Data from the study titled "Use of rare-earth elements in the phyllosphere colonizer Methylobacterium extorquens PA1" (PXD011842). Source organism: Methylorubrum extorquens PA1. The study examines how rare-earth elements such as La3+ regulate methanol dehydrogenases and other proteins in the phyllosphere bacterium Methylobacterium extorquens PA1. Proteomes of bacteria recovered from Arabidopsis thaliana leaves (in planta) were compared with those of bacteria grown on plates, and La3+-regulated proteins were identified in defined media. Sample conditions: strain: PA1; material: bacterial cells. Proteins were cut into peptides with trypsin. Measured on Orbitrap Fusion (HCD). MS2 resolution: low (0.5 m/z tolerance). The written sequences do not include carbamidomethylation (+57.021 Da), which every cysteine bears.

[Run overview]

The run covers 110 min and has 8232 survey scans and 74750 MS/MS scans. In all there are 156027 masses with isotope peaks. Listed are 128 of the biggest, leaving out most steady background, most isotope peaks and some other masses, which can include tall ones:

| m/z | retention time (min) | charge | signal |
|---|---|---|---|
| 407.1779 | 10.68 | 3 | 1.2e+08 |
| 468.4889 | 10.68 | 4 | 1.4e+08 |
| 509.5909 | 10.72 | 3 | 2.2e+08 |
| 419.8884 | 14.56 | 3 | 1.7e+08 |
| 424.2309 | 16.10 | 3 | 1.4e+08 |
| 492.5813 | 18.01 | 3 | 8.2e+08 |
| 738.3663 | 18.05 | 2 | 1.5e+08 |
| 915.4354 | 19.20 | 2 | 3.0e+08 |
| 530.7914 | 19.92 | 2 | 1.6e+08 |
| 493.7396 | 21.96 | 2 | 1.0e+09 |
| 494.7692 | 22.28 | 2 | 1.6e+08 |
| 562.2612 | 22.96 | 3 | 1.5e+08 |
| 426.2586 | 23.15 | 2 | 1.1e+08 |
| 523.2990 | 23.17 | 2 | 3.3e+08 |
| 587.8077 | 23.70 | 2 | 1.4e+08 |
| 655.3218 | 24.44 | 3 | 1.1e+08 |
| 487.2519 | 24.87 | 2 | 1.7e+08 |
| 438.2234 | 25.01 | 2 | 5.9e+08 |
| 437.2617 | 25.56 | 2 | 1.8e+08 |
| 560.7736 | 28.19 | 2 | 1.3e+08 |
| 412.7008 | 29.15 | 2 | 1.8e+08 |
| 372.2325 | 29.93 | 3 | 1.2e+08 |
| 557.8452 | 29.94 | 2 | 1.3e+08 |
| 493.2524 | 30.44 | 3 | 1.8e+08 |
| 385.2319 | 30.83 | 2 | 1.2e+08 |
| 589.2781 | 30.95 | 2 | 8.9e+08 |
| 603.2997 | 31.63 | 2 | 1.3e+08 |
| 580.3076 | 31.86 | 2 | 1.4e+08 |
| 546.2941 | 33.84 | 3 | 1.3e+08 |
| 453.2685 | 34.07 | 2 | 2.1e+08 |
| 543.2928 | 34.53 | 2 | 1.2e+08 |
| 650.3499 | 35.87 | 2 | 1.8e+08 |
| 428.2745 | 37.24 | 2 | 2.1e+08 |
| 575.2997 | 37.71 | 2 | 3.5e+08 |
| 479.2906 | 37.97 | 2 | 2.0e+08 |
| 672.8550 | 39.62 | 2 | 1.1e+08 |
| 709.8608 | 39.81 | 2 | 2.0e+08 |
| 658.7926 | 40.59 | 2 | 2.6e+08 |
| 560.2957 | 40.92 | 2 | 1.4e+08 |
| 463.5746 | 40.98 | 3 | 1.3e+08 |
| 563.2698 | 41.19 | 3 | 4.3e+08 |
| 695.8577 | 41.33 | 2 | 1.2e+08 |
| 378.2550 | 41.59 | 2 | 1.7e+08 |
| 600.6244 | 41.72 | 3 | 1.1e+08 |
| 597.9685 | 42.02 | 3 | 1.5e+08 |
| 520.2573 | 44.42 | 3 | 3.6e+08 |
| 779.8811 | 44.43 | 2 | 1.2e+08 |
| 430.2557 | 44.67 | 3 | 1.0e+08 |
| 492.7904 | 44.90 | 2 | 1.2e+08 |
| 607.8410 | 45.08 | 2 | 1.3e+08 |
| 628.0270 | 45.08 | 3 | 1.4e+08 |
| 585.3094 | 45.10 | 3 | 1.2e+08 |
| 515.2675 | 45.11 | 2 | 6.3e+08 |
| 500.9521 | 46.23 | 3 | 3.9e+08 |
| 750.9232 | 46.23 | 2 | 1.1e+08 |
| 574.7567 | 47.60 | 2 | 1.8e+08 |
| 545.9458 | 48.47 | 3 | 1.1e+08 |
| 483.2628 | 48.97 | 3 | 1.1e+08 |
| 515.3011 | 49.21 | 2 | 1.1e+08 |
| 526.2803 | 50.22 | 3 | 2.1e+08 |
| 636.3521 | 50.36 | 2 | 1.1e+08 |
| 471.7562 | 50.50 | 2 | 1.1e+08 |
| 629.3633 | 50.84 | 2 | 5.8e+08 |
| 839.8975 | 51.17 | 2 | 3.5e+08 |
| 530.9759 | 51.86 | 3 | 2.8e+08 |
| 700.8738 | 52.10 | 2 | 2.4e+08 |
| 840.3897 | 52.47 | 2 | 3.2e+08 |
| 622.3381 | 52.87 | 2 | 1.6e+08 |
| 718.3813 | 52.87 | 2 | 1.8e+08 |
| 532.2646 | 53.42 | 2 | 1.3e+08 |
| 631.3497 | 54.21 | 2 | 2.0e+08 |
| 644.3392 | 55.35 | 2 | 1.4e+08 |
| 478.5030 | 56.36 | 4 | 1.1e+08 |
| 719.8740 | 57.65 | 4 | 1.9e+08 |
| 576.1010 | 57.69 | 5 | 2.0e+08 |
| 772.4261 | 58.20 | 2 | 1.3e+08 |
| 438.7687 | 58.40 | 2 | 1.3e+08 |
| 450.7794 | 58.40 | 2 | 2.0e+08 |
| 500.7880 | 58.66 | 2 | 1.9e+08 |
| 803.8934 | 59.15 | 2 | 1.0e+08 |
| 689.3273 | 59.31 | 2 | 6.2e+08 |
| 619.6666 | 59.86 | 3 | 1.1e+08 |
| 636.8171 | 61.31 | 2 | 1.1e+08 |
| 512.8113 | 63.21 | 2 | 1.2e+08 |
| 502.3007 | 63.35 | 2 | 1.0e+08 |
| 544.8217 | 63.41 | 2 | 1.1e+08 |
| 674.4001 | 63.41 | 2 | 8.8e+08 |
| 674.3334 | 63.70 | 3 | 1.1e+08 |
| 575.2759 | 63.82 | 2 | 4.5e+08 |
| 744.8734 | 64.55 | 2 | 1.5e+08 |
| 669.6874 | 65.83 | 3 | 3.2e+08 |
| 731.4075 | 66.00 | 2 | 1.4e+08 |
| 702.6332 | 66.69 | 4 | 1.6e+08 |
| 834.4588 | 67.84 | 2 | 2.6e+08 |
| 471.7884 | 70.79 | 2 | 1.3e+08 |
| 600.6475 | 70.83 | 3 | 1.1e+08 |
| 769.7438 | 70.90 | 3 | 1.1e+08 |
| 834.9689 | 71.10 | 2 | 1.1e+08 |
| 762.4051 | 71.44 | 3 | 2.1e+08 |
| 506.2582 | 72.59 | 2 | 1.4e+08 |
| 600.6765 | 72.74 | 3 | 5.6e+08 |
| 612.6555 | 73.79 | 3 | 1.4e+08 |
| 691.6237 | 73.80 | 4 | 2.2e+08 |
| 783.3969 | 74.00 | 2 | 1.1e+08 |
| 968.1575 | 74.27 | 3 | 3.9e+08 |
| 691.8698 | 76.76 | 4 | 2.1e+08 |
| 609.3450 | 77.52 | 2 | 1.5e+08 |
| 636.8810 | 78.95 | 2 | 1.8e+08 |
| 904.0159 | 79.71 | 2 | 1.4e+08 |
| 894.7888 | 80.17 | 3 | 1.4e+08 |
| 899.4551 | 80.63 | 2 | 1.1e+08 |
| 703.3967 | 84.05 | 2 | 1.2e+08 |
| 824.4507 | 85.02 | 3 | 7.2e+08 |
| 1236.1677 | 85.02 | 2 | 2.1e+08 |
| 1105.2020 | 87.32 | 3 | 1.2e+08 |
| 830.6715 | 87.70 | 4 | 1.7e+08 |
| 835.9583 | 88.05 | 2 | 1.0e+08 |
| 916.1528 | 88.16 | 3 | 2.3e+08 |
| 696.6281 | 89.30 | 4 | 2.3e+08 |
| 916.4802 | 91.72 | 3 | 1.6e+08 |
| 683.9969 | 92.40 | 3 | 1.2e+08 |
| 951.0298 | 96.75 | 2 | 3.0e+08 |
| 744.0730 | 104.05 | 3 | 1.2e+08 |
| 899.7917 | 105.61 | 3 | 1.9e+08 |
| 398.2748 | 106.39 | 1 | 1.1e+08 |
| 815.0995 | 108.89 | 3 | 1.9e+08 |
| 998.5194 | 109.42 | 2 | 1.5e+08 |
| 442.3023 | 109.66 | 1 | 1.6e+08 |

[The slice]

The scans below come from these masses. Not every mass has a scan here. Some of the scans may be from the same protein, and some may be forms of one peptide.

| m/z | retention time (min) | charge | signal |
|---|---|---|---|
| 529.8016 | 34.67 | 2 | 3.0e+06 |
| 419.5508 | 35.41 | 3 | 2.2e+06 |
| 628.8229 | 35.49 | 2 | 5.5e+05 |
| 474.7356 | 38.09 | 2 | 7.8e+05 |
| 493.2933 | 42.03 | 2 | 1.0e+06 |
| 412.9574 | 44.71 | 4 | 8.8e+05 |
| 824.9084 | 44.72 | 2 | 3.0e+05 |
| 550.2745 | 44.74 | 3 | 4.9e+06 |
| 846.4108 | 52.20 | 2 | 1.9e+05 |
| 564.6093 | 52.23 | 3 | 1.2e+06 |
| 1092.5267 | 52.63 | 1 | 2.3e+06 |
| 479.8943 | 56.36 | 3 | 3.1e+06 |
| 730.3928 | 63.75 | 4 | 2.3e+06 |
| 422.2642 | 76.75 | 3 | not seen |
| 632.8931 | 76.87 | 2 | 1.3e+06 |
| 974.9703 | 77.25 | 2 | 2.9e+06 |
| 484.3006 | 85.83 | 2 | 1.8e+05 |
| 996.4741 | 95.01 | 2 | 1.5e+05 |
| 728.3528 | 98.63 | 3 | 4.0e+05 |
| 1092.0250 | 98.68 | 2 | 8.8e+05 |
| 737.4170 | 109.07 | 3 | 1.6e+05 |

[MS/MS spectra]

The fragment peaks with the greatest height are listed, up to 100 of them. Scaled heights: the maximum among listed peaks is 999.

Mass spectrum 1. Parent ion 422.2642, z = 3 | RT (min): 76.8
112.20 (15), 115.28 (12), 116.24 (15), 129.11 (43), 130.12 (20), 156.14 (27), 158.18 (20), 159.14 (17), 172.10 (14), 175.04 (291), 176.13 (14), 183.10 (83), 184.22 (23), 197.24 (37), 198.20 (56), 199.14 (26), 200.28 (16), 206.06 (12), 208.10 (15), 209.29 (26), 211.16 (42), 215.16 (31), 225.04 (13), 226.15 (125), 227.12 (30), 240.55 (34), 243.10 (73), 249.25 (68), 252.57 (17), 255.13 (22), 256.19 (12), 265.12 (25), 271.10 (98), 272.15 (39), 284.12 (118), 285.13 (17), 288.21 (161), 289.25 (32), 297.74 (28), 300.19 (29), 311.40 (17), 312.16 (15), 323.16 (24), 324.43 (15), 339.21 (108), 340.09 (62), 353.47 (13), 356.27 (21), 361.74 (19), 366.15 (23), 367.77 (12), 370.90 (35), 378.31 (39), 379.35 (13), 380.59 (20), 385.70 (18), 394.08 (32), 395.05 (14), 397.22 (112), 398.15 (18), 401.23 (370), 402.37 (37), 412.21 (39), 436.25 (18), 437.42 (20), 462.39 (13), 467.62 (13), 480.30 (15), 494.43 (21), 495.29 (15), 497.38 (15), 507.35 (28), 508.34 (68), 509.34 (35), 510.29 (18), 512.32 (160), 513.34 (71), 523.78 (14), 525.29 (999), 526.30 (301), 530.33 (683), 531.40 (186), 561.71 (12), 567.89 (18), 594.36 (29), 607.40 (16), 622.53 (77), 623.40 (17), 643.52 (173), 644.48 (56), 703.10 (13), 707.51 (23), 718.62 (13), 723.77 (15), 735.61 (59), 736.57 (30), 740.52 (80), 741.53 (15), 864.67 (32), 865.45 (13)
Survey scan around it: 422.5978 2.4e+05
Potential peptides:
1. KPWLPLELLR	confident, 99%
Peaks accounted for:
175.04: y1
198.20: a2
226.15: b2
271.10: y2-NH3
288.21: y2
370.90: y6++
401.23: y3
402.37: y3 13C
412.21: b3
507.35: b4-H2O
508.34: b4-NH3
512.32: y4-H2O
525.29: b4
526.30: b4 13C
530.33: y4
531.40: y4 13C
643.52: y5
644.48: y5 13C
735.61: b6
736.57: b6 13C
740.52: y6
741.53: y6 13C

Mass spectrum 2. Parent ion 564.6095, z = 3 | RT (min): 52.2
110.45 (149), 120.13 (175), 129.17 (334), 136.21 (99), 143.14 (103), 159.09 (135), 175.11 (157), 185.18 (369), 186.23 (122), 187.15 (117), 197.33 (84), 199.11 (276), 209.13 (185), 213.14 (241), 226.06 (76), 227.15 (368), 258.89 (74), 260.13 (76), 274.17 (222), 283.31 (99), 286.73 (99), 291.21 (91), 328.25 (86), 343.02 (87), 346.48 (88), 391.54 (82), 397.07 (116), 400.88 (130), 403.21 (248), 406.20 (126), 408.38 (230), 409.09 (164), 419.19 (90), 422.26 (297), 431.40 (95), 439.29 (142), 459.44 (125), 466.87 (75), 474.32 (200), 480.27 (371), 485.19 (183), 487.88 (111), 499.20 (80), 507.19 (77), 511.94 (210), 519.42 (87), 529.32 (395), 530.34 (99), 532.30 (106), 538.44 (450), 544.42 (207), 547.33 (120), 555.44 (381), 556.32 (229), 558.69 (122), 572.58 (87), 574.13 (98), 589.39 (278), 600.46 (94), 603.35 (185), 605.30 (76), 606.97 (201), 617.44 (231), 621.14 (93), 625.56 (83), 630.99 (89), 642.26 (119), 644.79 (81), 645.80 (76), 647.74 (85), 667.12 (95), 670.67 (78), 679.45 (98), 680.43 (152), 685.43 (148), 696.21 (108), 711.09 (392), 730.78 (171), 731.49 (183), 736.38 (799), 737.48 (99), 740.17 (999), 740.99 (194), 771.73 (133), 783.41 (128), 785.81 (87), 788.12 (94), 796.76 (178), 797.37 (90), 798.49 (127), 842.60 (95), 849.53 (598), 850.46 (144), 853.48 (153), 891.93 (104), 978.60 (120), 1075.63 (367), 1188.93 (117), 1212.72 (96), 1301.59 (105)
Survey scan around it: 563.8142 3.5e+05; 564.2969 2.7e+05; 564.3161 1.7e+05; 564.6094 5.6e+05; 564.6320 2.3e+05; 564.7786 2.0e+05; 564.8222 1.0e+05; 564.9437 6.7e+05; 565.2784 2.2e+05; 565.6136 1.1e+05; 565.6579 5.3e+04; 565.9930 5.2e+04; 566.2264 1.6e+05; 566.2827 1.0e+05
Potential peptides:
1. [Carbamyl]-DLHAHPEIGFEEVR	probable, 85%
2. anything else	unlikely, 15%
Peaks accounted for:
120.13: Imm-F
159.09: b1
175.11: y1
274.17: y2
403.21: y3
422.26: b7++
480.27: b4
507.19: b9++
529.32: y9-H2O++
532.30: y4
538.44: y9++
558.69: parent-H2O+++
606.97: y10++
679.45: y5
711.09: y12++
736.38: y6
737.48: y6 13C
849.53: y7
850.46: y7 13C
978.60: y8
1075.63: y9
1212.72: y10

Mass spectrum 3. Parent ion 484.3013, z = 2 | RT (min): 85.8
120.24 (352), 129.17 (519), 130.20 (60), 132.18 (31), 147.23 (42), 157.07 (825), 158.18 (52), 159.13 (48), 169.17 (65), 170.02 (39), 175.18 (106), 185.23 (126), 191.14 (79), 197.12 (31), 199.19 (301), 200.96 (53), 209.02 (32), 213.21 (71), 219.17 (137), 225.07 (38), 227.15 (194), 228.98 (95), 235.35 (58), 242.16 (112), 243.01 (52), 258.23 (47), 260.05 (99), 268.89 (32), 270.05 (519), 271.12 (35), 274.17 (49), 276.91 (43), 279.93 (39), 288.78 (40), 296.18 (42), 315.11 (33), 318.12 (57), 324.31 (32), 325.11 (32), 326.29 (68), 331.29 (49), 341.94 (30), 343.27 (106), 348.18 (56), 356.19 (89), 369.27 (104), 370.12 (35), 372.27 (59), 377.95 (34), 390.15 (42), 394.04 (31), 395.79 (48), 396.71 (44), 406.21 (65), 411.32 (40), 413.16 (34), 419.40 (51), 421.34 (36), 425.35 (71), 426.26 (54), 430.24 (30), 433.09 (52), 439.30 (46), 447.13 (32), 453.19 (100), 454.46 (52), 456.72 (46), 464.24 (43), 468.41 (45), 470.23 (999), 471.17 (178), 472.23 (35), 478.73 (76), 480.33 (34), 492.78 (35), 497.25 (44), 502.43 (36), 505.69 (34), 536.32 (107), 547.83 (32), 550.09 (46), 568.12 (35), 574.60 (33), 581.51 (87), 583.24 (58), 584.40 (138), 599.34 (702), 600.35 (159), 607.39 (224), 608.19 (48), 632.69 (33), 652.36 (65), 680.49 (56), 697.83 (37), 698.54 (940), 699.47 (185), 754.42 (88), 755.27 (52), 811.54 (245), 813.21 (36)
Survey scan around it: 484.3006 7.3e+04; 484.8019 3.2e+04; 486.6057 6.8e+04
Potential peptides: unidentified

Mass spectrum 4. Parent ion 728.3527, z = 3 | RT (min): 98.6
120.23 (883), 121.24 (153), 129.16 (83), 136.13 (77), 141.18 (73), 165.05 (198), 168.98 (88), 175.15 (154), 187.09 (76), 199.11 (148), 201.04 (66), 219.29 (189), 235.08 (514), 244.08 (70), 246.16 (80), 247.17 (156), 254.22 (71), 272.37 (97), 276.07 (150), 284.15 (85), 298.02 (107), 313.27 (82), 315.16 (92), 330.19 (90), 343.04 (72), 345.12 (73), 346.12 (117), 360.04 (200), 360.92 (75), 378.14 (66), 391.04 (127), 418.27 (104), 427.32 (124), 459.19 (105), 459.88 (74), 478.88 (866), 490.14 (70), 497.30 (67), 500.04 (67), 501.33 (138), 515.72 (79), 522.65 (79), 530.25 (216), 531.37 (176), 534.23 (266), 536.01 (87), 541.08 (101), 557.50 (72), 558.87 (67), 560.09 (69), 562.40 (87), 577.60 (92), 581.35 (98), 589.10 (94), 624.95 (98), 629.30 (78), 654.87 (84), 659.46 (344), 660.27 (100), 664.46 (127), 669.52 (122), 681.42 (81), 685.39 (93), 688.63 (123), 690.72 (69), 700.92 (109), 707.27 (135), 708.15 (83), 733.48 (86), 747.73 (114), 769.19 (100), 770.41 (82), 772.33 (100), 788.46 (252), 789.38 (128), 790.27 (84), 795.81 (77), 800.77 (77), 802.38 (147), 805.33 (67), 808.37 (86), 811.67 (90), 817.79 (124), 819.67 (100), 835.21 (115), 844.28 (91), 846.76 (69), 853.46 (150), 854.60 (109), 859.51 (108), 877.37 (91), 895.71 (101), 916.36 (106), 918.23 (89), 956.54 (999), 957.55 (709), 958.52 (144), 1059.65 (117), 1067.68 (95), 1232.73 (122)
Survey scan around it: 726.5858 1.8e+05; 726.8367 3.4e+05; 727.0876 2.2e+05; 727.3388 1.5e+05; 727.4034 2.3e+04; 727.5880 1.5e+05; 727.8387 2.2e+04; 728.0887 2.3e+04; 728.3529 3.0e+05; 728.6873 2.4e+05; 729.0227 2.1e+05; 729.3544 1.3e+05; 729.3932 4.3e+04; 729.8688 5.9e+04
Potential peptides:
1. DFDGTAVFVFQPAEEGLGGAR	confident, 99%
Peaks accounted for:
120.23: Imm-F
175.15: y1
235.08: a2
246.16: y2
330.19: y7++
378.14: b3
478.88: y10++
530.25: y6
659.46: y7
660.27: y7 13C
788.46: y8
789.38: y8 13C
853.46: b8
859.51: y9
956.54: y10
957.55: y10 13C

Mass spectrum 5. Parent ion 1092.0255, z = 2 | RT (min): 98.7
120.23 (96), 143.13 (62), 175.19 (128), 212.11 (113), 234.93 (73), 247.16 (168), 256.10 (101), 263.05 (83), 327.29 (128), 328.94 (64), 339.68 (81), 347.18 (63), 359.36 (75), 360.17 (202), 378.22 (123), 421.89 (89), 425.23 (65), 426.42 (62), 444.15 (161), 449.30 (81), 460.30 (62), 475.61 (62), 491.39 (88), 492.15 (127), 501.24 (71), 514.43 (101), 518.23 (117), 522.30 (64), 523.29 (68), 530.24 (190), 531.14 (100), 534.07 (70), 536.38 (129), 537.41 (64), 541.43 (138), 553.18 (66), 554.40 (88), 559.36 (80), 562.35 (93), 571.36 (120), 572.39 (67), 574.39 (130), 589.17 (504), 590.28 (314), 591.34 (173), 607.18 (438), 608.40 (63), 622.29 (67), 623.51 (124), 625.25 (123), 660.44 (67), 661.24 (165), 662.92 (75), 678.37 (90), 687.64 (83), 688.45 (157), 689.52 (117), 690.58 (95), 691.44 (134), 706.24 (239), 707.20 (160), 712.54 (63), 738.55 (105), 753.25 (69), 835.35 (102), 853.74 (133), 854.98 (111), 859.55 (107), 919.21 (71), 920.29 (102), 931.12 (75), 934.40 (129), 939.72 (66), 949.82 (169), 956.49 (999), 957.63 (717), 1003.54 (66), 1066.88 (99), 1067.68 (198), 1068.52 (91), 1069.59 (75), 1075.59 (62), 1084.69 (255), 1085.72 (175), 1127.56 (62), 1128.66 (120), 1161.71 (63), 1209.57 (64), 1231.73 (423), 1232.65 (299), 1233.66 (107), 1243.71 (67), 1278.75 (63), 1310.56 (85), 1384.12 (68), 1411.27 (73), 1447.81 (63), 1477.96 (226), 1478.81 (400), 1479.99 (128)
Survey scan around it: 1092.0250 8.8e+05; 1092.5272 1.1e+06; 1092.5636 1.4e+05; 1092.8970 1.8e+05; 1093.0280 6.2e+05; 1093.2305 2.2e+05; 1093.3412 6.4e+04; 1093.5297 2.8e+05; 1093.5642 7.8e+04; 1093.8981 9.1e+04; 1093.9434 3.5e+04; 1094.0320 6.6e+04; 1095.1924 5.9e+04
The same neutral mass as scan 4, in a different charge state and at about the same time. The peaks in common include that scan's b3, y1, y6, y9 and y10.
Potential peptides:
1. DFDGTAVFVFQPAEEGLGGAR	confident, 99%
Peaks accounted for:
120.23: Imm-F
175.19: y1
234.93: a2
263.05: b2
360.17: y4 or b3-H2O
378.22: b3
518.23: b5-H2O
530.24: y6
536.38: b5
589.17: b6-H2O
607.18: b6
678.37: a7
688.45: b7-H2O
706.24: b7
835.35: b8-H2O
859.55: y9
934.40: b9-H2O
956.49: y10
957.63: y10 13C
1084.69: y11
1085.72: y11 13C
1209.57: b11-H2O
1231.73: y12
1232.65: y12 13C
1477.96: y14

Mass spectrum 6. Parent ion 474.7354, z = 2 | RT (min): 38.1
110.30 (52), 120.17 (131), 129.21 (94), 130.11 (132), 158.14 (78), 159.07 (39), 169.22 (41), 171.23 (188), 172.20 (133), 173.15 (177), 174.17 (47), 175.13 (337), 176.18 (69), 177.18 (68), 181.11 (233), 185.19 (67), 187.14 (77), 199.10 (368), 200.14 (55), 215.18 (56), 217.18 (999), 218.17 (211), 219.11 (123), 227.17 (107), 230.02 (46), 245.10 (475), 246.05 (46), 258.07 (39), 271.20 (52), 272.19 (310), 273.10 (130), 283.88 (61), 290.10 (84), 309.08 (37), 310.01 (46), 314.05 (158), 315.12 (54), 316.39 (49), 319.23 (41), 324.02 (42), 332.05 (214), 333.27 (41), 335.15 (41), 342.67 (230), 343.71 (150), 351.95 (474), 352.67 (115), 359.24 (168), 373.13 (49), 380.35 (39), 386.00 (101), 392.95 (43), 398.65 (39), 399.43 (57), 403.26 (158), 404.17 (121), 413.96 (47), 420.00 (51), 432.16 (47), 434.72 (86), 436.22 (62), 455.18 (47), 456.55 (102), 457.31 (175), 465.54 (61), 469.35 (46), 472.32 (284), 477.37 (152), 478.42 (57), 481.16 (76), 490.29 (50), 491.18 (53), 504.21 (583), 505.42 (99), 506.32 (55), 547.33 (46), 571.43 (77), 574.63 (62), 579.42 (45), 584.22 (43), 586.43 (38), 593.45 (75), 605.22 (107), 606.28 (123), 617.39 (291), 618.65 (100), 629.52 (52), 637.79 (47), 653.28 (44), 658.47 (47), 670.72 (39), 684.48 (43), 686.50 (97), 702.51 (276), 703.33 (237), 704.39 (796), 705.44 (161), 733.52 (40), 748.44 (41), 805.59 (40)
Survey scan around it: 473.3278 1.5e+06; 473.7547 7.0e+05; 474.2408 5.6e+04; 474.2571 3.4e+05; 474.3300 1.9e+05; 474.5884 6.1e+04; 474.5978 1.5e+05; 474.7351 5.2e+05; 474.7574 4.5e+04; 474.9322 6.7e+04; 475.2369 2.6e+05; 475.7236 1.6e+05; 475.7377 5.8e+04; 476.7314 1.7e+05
Potential peptides:
1. DESLTLDR	confident, 99%
Peaks accounted for:
158.14: y1-NH3
175.13: y1
217.18: a2
227.17: b2-H2O
245.10: b2
272.19: y2-H2O
290.10: y2
314.05: b3-H2O
332.05: b3
352.67: y6++
403.26: y3
504.21: y4
617.39: y5
704.39: y6
705.44: y6 13C

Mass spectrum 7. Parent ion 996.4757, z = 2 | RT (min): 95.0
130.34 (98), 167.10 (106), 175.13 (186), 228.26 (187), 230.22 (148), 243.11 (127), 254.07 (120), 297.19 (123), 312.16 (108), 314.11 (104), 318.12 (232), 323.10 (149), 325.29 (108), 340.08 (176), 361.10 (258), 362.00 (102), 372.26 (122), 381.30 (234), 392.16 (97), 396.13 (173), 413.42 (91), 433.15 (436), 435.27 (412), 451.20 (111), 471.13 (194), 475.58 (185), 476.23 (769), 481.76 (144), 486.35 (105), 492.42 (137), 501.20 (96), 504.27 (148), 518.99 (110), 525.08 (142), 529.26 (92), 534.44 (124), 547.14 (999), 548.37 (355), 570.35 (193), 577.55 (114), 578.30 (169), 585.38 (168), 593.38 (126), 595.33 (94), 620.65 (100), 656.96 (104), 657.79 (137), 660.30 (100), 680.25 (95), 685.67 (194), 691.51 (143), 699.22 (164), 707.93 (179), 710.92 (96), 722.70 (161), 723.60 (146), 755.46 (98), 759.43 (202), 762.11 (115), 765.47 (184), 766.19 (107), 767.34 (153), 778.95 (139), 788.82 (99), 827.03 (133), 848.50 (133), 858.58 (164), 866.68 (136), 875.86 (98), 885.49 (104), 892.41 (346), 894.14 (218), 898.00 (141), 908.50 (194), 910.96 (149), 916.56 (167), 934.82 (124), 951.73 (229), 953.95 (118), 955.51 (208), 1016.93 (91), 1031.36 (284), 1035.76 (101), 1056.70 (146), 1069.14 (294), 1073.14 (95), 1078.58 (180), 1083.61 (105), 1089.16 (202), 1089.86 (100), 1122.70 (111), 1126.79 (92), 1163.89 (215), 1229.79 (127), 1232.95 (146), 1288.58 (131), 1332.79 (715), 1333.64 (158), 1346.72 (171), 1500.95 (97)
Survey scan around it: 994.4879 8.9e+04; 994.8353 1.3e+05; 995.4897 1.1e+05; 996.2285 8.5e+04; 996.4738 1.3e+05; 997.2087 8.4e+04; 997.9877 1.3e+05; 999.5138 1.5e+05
Potential peptides:
1. [Carbamyl]-ADMDALPITEETNLPYR	probable, 90%
Peaks accounted for:
175.13: y1
230.22: b2
361.10: b3
435.27: y3
476.23: b4
529.26: b5-H2O
547.14: b5
660.30: b6
892.41: y7
1122.70: y9
1332.79: y11
1333.64: y11 13C

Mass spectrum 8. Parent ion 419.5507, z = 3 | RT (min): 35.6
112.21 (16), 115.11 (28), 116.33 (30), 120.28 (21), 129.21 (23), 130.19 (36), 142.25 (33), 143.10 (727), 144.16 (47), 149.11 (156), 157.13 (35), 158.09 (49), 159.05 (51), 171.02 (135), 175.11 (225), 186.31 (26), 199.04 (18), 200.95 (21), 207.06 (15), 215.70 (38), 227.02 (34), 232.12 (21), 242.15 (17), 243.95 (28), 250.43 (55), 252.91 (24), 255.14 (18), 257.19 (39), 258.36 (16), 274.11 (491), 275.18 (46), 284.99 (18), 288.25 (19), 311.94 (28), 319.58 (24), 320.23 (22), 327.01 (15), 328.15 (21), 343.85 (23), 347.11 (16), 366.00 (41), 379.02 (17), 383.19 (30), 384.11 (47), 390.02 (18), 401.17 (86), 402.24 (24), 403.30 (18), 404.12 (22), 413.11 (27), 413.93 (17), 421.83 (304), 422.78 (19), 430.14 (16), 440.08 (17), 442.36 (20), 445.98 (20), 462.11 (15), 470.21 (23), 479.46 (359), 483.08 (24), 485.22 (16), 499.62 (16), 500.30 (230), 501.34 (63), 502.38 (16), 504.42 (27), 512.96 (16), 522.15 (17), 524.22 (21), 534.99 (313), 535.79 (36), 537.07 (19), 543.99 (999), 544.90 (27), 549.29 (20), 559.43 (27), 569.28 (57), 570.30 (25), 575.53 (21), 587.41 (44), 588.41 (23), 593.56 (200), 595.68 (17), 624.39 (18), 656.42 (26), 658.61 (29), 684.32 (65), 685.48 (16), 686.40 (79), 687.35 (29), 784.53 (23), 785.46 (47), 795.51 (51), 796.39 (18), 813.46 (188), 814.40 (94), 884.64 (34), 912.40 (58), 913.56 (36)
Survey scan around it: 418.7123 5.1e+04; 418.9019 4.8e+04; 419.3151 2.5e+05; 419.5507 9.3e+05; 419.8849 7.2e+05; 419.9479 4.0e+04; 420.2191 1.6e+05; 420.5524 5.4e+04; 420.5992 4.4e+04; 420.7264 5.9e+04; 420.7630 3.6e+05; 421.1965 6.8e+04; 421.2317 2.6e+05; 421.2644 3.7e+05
Potential peptides:
1. AVEDRWPEVR	confident, 99%
Peaks accounted for:
143.10: a2
157.13: y1-H2O
158.09: y1-NH3
159.05: Imm-W
171.02: b2
175.11: y1
257.19: y2-NH3
274.11: y2
421.83: y6++
479.46: y7++
500.30: y4
501.34: y4 13C
534.99: y8-H2O++
543.99: y8++
593.56: y9++
686.40: y5
687.35: y5 13C

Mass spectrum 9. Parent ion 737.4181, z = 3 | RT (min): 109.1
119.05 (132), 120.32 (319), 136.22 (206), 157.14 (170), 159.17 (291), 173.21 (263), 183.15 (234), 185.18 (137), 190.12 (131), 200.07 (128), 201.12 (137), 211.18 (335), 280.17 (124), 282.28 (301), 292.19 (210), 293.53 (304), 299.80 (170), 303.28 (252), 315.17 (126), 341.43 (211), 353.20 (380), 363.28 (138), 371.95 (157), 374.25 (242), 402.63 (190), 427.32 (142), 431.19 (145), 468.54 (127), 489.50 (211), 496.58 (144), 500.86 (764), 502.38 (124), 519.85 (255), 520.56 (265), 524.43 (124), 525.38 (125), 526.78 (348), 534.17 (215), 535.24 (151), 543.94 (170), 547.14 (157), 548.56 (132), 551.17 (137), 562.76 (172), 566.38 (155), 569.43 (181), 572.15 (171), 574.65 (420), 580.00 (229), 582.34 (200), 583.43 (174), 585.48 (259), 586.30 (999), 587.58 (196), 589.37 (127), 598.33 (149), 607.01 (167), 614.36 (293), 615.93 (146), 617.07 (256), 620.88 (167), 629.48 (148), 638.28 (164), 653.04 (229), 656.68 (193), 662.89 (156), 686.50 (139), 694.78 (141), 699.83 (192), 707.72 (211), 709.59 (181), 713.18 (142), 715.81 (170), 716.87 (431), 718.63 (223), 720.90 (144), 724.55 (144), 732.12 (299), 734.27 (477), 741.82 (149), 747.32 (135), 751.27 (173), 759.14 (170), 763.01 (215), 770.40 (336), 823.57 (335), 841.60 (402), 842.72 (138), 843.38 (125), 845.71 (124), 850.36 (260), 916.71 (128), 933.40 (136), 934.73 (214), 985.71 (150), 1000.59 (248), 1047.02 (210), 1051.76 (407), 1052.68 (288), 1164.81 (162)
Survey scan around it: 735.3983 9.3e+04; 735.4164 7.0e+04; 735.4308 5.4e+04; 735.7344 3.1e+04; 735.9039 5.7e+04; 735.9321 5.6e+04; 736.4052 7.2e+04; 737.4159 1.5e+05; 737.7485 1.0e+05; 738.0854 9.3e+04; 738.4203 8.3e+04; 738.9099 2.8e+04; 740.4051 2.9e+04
Potential peptides:
1. LAYQSLAWLLPLAALPDGAAR	confident, 99%
Peaks accounted for:
136.22: Imm-Y
157.14: a2 or y1-H2O
159.17: Imm-W
185.18: b2
282.28: b5++
374.25: y4
489.50: y5
526.78: y11++
586.30: y6
720.90: b13++
770.40: y8
841.60: y9
842.72: y9 13C
933.40: b8
1051.76: y11
1052.68: y11 13C
1164.81: y12

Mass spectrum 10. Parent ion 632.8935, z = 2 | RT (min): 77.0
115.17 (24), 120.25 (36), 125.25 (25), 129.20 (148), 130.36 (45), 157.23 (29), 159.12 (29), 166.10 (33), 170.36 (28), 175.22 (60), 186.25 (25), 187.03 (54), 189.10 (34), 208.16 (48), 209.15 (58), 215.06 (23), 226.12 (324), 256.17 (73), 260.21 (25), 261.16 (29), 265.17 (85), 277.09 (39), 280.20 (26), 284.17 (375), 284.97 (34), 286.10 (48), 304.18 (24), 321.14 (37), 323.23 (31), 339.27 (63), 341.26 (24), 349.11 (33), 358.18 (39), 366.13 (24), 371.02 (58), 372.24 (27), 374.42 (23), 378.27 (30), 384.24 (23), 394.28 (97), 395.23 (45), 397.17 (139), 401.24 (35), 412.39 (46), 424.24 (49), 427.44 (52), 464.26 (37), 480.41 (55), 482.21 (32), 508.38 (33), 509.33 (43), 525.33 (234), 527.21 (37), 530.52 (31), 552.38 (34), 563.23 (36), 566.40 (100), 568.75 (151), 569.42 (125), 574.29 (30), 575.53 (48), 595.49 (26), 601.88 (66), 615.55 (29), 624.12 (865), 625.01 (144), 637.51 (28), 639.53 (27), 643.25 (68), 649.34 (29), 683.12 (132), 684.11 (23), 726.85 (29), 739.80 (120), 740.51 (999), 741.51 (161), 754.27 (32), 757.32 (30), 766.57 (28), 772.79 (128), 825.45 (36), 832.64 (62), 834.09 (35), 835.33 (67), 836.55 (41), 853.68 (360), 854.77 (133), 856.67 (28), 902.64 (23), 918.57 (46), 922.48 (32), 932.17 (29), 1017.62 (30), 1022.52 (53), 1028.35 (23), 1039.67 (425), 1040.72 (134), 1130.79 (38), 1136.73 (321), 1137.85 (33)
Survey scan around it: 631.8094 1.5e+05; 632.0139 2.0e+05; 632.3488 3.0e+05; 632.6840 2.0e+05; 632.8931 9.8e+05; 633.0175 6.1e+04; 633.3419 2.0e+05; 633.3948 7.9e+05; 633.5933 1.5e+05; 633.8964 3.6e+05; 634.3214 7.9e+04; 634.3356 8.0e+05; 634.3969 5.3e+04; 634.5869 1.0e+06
The same neutral mass as scan 1, in a different charge state and at about the same time. The peaks in common include scan 1's b2, b3, b4, y1, y3 and y6.
Potential peptides:
1. KPWLPLELLR	confident, 99%
Peaks accounted for:
159.12: Imm-W
175.22: y1
208.16: b2-H2O
209.15: b2-NH3
226.12: b2
394.28: b3-H2O
401.24: y3
412.39: b3
508.38: b4-NH3
525.33: b4
568.75: y9++
624.12: parent-H2O++
740.51: y6
741.51: y6 13C
853.68: y7
854.77: y7 13C
1039.67: y8
1040.72: y8 13C
1136.73: y9
1137.85: y9 13C

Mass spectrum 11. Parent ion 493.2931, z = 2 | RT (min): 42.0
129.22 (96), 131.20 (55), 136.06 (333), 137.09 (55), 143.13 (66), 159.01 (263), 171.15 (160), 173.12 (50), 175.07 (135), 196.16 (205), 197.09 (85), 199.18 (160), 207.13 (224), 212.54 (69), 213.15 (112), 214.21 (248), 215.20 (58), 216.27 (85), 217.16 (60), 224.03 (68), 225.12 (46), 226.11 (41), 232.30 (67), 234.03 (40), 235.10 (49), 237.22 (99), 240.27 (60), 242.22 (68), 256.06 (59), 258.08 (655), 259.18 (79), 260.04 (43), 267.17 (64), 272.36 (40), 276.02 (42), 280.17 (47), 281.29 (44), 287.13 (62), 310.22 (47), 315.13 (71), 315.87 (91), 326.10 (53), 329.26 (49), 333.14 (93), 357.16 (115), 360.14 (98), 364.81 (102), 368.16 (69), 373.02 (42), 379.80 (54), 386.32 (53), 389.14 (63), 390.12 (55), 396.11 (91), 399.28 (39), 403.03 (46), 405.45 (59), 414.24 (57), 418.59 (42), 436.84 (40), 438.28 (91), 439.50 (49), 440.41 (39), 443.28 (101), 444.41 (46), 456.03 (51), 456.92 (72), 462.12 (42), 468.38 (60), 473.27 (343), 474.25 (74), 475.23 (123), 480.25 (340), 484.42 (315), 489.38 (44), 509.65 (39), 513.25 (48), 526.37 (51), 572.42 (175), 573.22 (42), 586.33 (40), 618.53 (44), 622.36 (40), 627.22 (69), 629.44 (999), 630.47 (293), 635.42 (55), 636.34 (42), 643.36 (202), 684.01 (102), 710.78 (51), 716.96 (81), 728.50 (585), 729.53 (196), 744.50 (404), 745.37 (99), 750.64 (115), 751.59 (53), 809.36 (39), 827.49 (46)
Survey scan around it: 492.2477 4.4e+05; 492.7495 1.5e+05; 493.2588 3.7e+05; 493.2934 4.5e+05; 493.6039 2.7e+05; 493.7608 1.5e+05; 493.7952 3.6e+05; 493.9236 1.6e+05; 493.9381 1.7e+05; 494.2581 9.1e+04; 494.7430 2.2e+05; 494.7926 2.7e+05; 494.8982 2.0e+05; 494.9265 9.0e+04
Potential peptides:
1. TGVVGVLQGR	likely, 80%
2. TGVVGVIQGR	unlikely, 20%
Peaks accounted for (top candidate):
159.01: b2
175.07: y1
258.08: b3
329.26: a4
357.16: b4
360.14: y3
364.81: y7++
396.11: b5-H2O
414.24: b5
473.27: y4
474.25: y4 13C
484.42: parent-H2O++
513.25: b6
572.42: y5
573.22: y5 13C
629.44: y6
630.47: y6 13C
728.50: y7
729.53: y7 13C
827.49: y8

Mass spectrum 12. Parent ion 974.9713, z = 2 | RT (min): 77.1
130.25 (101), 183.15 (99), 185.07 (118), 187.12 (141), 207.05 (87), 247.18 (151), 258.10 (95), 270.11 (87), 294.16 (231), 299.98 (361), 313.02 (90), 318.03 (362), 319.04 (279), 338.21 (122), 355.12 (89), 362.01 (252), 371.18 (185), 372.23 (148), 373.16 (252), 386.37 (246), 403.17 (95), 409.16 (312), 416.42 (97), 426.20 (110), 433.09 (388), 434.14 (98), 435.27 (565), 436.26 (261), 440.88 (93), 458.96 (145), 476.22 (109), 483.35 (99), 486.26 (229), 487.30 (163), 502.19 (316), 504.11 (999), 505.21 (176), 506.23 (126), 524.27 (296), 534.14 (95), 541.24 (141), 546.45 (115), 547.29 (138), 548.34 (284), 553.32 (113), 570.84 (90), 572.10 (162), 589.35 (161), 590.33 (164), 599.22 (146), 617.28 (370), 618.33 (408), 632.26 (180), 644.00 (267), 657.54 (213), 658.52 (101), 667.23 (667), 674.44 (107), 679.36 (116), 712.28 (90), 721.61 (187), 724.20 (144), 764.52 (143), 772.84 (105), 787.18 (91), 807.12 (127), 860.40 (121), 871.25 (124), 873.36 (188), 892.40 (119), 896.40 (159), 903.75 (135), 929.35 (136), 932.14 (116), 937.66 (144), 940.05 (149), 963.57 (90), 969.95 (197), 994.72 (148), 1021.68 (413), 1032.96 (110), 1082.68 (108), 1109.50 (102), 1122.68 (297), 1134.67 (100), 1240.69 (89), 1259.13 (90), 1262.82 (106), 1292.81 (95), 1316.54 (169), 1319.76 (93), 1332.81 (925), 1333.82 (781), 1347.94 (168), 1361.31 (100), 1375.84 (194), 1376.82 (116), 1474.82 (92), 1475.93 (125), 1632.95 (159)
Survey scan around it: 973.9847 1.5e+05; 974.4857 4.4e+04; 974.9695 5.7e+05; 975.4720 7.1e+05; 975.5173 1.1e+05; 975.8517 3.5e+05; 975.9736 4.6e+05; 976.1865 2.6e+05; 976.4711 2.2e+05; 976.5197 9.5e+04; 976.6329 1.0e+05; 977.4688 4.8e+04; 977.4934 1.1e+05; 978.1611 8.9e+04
Compared with scan 7, the neutral mass is about 43.01 Da lighter. The peaks in common include scan 7's y3, y7, y9 and y11. Moved by the same mass: that scan's b2 to 187.12, b3 to 318.03, b4 to 433.09, b5 to 504.11, b6 to 617.28.
Potential peptides:
1. ADMDALPITEETNLPYR	confident, 99%
Peaks accounted for:
187.12: b2
299.98: b3-H2O
318.03: b3
338.21: y2
433.09: b4
434.14: b4 13C
435.27: y3
476.22: a5
486.26: b5-H2O
504.11: b5
505.21: b5 13C
548.34: y4
589.35: a6
599.22: b6-H2O
617.28: b6
618.33: y10++
667.23: y11++
892.40: y7
1021.68: y8
1122.68: y9
1332.81: y11
1333.82: y11 13C

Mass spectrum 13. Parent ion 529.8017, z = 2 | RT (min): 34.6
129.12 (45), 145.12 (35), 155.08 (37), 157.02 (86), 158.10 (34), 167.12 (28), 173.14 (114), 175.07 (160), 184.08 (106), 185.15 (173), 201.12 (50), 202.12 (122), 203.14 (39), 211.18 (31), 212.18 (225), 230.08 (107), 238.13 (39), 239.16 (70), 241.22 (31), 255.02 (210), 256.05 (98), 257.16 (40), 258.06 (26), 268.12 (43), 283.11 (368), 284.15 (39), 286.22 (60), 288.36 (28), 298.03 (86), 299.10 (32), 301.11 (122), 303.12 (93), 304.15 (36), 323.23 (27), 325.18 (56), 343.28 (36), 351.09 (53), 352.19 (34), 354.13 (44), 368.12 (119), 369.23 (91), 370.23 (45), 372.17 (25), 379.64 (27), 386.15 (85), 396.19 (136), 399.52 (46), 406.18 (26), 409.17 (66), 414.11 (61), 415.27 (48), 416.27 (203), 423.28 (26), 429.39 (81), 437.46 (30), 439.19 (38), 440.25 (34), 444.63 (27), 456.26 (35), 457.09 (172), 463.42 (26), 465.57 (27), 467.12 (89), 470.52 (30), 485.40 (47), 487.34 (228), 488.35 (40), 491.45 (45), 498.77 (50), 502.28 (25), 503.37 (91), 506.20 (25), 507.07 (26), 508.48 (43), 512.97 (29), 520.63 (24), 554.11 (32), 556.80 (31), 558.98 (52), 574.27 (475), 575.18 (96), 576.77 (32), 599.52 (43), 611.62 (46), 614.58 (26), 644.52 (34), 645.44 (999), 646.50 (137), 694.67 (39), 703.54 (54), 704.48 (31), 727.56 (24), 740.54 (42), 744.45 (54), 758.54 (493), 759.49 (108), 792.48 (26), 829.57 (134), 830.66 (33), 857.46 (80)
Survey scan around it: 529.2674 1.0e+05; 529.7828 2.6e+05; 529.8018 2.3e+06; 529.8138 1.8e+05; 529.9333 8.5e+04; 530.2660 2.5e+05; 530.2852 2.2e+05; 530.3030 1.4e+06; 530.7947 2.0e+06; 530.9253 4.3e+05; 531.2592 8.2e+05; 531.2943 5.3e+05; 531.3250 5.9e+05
Potential peptides:
1. AGTALASAIQR	confident, 99%
Peaks accounted for:
129.12: b2
157.02: y1-H2O
175.07: y1
202.12: a3
212.18: b3-H2O
230.08: b3
283.11: b4-H2O
301.11: b4
303.12: y2
396.19: b5-H2O
416.27: y3
467.12: b6-H2O
487.34: y4
488.35: y4 13C
574.27: y5
575.18: y5 13C
645.44: y6
646.50: y6 13C
758.54: y7
759.49: y7 13C
829.57: y8
830.66: y8 13C

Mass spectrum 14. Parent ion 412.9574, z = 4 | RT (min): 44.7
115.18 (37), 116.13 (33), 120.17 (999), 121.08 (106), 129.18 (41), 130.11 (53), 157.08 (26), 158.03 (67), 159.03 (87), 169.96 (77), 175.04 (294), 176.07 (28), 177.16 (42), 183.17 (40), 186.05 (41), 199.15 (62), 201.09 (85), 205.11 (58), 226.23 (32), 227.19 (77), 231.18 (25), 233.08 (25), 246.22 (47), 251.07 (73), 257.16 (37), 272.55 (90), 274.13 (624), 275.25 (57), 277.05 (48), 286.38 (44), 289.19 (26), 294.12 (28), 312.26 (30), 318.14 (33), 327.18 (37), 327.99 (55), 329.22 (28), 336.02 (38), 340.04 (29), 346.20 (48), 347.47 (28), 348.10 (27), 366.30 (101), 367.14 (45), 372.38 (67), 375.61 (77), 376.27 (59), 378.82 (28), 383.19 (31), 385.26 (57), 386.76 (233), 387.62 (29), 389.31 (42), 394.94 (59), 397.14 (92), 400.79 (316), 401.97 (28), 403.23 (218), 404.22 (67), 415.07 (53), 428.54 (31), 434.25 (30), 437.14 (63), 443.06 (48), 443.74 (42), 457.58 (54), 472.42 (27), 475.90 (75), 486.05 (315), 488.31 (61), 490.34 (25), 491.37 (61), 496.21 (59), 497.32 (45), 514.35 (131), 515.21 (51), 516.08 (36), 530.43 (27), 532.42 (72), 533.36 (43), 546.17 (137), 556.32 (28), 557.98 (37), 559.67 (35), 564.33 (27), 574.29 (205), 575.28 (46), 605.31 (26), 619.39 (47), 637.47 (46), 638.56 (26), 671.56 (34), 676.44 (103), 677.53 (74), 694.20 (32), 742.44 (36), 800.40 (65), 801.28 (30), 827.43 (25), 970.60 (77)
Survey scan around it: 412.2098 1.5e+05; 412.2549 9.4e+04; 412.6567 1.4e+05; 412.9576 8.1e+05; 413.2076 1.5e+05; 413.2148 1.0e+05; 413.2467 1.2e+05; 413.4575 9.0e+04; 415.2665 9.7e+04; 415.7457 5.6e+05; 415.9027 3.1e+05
Against scan 2, the neutral mass is about 43.01 Da lighter. Shared peaks include scan 2's y1, y2, y3 and y4. Moved by the same mass, divided by the ion's charge: that scan's b4 to 437.14, b7++ to 400.79, b9++ to 486.05.
Potential peptides:
1. DLHAHPEIGFEEVR	confident, 99%
Peaks accounted for:
120.17: Imm-F
175.04: y1
201.09: a2
274.13: y2
366.30: b3
400.79: b7++
403.23: y3
404.22: y3 13C
437.14: b4
486.05: b9++
514.35: y4-H2O
532.42: y4
546.17: a5
574.29: b5
575.28: b5 13C
800.40: b7
801.28: b7 13C
970.60: b9

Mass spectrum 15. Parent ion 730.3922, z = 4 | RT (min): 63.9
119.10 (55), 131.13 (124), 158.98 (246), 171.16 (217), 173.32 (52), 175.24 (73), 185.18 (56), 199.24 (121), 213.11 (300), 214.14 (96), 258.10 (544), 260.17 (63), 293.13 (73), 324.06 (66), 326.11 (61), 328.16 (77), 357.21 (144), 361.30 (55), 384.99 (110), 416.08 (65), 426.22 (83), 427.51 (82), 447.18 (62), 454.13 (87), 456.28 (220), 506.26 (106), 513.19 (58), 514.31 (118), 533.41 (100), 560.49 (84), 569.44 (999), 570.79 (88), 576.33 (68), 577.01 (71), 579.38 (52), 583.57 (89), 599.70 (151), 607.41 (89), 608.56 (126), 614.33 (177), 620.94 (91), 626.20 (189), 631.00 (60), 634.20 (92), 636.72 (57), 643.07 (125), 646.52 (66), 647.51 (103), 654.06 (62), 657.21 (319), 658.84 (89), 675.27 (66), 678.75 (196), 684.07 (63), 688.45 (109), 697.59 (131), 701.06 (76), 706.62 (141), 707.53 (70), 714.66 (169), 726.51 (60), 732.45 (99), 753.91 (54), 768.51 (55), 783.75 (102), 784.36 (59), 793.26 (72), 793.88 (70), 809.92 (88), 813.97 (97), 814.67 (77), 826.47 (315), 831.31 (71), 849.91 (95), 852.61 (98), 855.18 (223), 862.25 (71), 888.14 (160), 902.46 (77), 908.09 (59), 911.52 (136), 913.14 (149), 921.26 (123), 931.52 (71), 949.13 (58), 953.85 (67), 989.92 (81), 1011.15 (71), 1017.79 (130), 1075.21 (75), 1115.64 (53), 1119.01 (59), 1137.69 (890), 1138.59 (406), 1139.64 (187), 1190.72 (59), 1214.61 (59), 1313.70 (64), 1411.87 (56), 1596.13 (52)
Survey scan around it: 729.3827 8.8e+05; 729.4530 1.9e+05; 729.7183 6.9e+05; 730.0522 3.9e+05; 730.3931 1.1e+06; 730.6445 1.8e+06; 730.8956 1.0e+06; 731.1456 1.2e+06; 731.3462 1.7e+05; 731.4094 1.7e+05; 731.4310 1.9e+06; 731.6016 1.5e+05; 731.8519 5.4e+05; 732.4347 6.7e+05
Potential peptides:
1. SAVVSVTQIHAGAAYNVIPEGAHLTGTVR	confident, 99%
Peaks accounted for:
131.13: a2
158.98: b2
175.24: y1
258.10: b3
357.21: b4
426.22: b5-H2O
456.28: y9++
533.41: y5
569.44: y11++
646.52: y6
678.75: y20+++
732.45: y14++
813.97: y15++
849.91: y16++
855.18: y25+++
888.14: y26+++
911.52: y9
949.13: y19++
1017.79: y20++
1137.69: y11
1138.59: y11 13C

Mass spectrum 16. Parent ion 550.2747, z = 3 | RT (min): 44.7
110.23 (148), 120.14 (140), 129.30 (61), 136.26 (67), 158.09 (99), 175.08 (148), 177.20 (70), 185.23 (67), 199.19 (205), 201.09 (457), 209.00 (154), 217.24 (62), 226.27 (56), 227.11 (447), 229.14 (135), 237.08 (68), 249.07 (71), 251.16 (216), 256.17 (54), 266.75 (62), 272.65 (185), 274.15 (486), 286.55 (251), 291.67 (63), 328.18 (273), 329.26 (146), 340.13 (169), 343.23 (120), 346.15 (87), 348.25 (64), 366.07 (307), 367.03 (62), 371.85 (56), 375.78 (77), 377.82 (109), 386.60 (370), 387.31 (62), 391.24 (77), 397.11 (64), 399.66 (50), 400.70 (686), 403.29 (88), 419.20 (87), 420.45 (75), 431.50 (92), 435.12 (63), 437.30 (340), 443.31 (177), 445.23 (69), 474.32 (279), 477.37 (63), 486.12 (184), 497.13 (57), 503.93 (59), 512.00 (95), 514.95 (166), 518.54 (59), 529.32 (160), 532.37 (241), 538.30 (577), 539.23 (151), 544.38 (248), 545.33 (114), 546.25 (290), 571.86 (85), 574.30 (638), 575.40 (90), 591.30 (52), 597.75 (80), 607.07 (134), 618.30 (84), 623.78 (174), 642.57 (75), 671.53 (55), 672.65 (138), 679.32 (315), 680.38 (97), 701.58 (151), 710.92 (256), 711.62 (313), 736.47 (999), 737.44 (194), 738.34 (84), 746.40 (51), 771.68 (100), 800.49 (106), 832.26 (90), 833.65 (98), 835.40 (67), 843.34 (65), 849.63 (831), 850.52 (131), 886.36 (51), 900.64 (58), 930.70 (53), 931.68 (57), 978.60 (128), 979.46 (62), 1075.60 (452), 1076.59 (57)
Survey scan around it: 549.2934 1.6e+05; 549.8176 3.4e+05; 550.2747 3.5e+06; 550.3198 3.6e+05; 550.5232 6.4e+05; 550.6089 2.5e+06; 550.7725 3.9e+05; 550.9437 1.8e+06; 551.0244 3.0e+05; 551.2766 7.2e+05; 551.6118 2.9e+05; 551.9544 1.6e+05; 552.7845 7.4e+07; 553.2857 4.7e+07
The same neutral mass as scan 14, in a different charge state and at about the same time. Recurring here: that scan's b5, b7, b7++, b9++, y1, y2, y3 and y4.
Potential peptides:
1. DLHAHPEIGFEEVR	confident, 99%
Peaks accounted for:
110.23: Imm-H
120.14: Imm-F
158.09: y1-NH3
175.08: y1
201.09: a2
229.14: b2
266.75: y4++
274.15: y2
348.25: b3-H2O
366.07: b3
367.03: b3 13C
400.70: b7++
403.29: y3
419.20: b4-H2O
437.30: b4
486.12: b9++
532.37: y4
538.30: y9++
544.38: parent-H2O+++
574.30: b5
575.40: b5 13C
607.07: y10++
623.78: b11++
642.57: y11++
671.53: b6
679.32: y5
680.38: y5 13C
710.92: y12++
736.47: y6
737.44: y6 13C
800.49: b7
849.63: y7
850.52: y7 13C
978.60: y8
979.46: y8 13C
1075.60: y9
1076.59: y9 13C

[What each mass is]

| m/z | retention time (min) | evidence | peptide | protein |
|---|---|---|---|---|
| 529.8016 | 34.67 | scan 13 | AGTALASAIQR | Glutelin (A0A1S1P3T8) |
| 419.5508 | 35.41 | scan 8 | AVEDRWPEVR | Response regulator (A0AAX3WDY0) |
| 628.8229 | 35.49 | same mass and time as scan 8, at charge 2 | AVEDRWPEVR | Response regulator (A0AAX3WDY0) |
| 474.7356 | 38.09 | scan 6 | DESLTLDR | Glutelin (A0A1S1P3T8) |
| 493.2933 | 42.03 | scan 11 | TGVVGVLQGR (I or L uncertain) | Amidohydrolase (A0AAX3WFU3) |
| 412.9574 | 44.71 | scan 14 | DLHAHPEIGFEEVR | Amidohydrolase (A0AAX3WFU3) |
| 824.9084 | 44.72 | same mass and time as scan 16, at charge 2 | DLHAHPEIGFEEVR | Amidohydrolase (A0AAX3WFU3) |
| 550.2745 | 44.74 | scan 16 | DLHAHPEIGFEEVR | Amidohydrolase (A0AAX3WFU3) |
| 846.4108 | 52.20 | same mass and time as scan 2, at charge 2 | [Carbamyl]-DLHAHPEIGFEEVR | Amidohydrolase (A0AAX3WFU3) |
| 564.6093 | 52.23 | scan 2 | [Carbamyl]-DLHAHPEIGFEEVR | Amidohydrolase (A0AAX3WFU3) |
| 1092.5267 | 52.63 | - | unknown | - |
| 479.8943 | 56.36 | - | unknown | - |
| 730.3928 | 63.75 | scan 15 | SAVVSVTQIHAGAAYNVIPEGAHLTGTVR | Amidohydrolase (A0AAX3WFU3) |
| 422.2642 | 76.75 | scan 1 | KPWLPLELLR | Response regulator (A0AAX3WDY0) |
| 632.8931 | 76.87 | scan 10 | KPWLPLELLR | Response regulator (A0AAX3WDY0) |
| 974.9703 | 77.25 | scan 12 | ADMDALPITEETNLPYR | Amidohydrolase (A0AAX3WFU3) |
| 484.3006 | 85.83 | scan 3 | unknown | - |
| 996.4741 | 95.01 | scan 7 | [Carbamyl]-ADMDALPITEETNLPYR | Amidohydrolase (A0AAX3WFU3) |
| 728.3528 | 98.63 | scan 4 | DFDGTAVFVFQPAEEGLGGAR | Amidohydrolase (A0AAX3WFU3) |
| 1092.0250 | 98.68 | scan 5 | DFDGTAVFVFQPAEEGLGGAR | Amidohydrolase (A0AAX3WFU3) |
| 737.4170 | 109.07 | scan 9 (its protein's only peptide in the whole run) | LAYQSLAWLLPLAALPDGAAR | Heparinase II/III-like C-terminal domain-containing protein (B7KY52) (rests on one peptide) |

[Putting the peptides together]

- Scans 1, 8 and 10: 2 peptides of Response regulator (KEC54_21285, A0AAX3WDY0, Methylorubrum extorquens). These scans cover residues 75-84 and 108-117 of its 129 residues.
- Scans 2, 4, 5, 7, 11, 12, 14, 15 and 16: 5 peptides of Amidohydrolase (KEC54_24150, A0AAX3WFU3, Methylorubrum extorquens). These scans cover residues 20-33, 56-65, 75-91, 122-142 and 230-258 of its 385 residues.
- Scans 6 and 13: 2 peptides of Glutelin (BK022_15485, A0A1S1P3T8, Methylorubrum extorquens). These scans cover residues 55-65 and 91-98 of its 167 residues.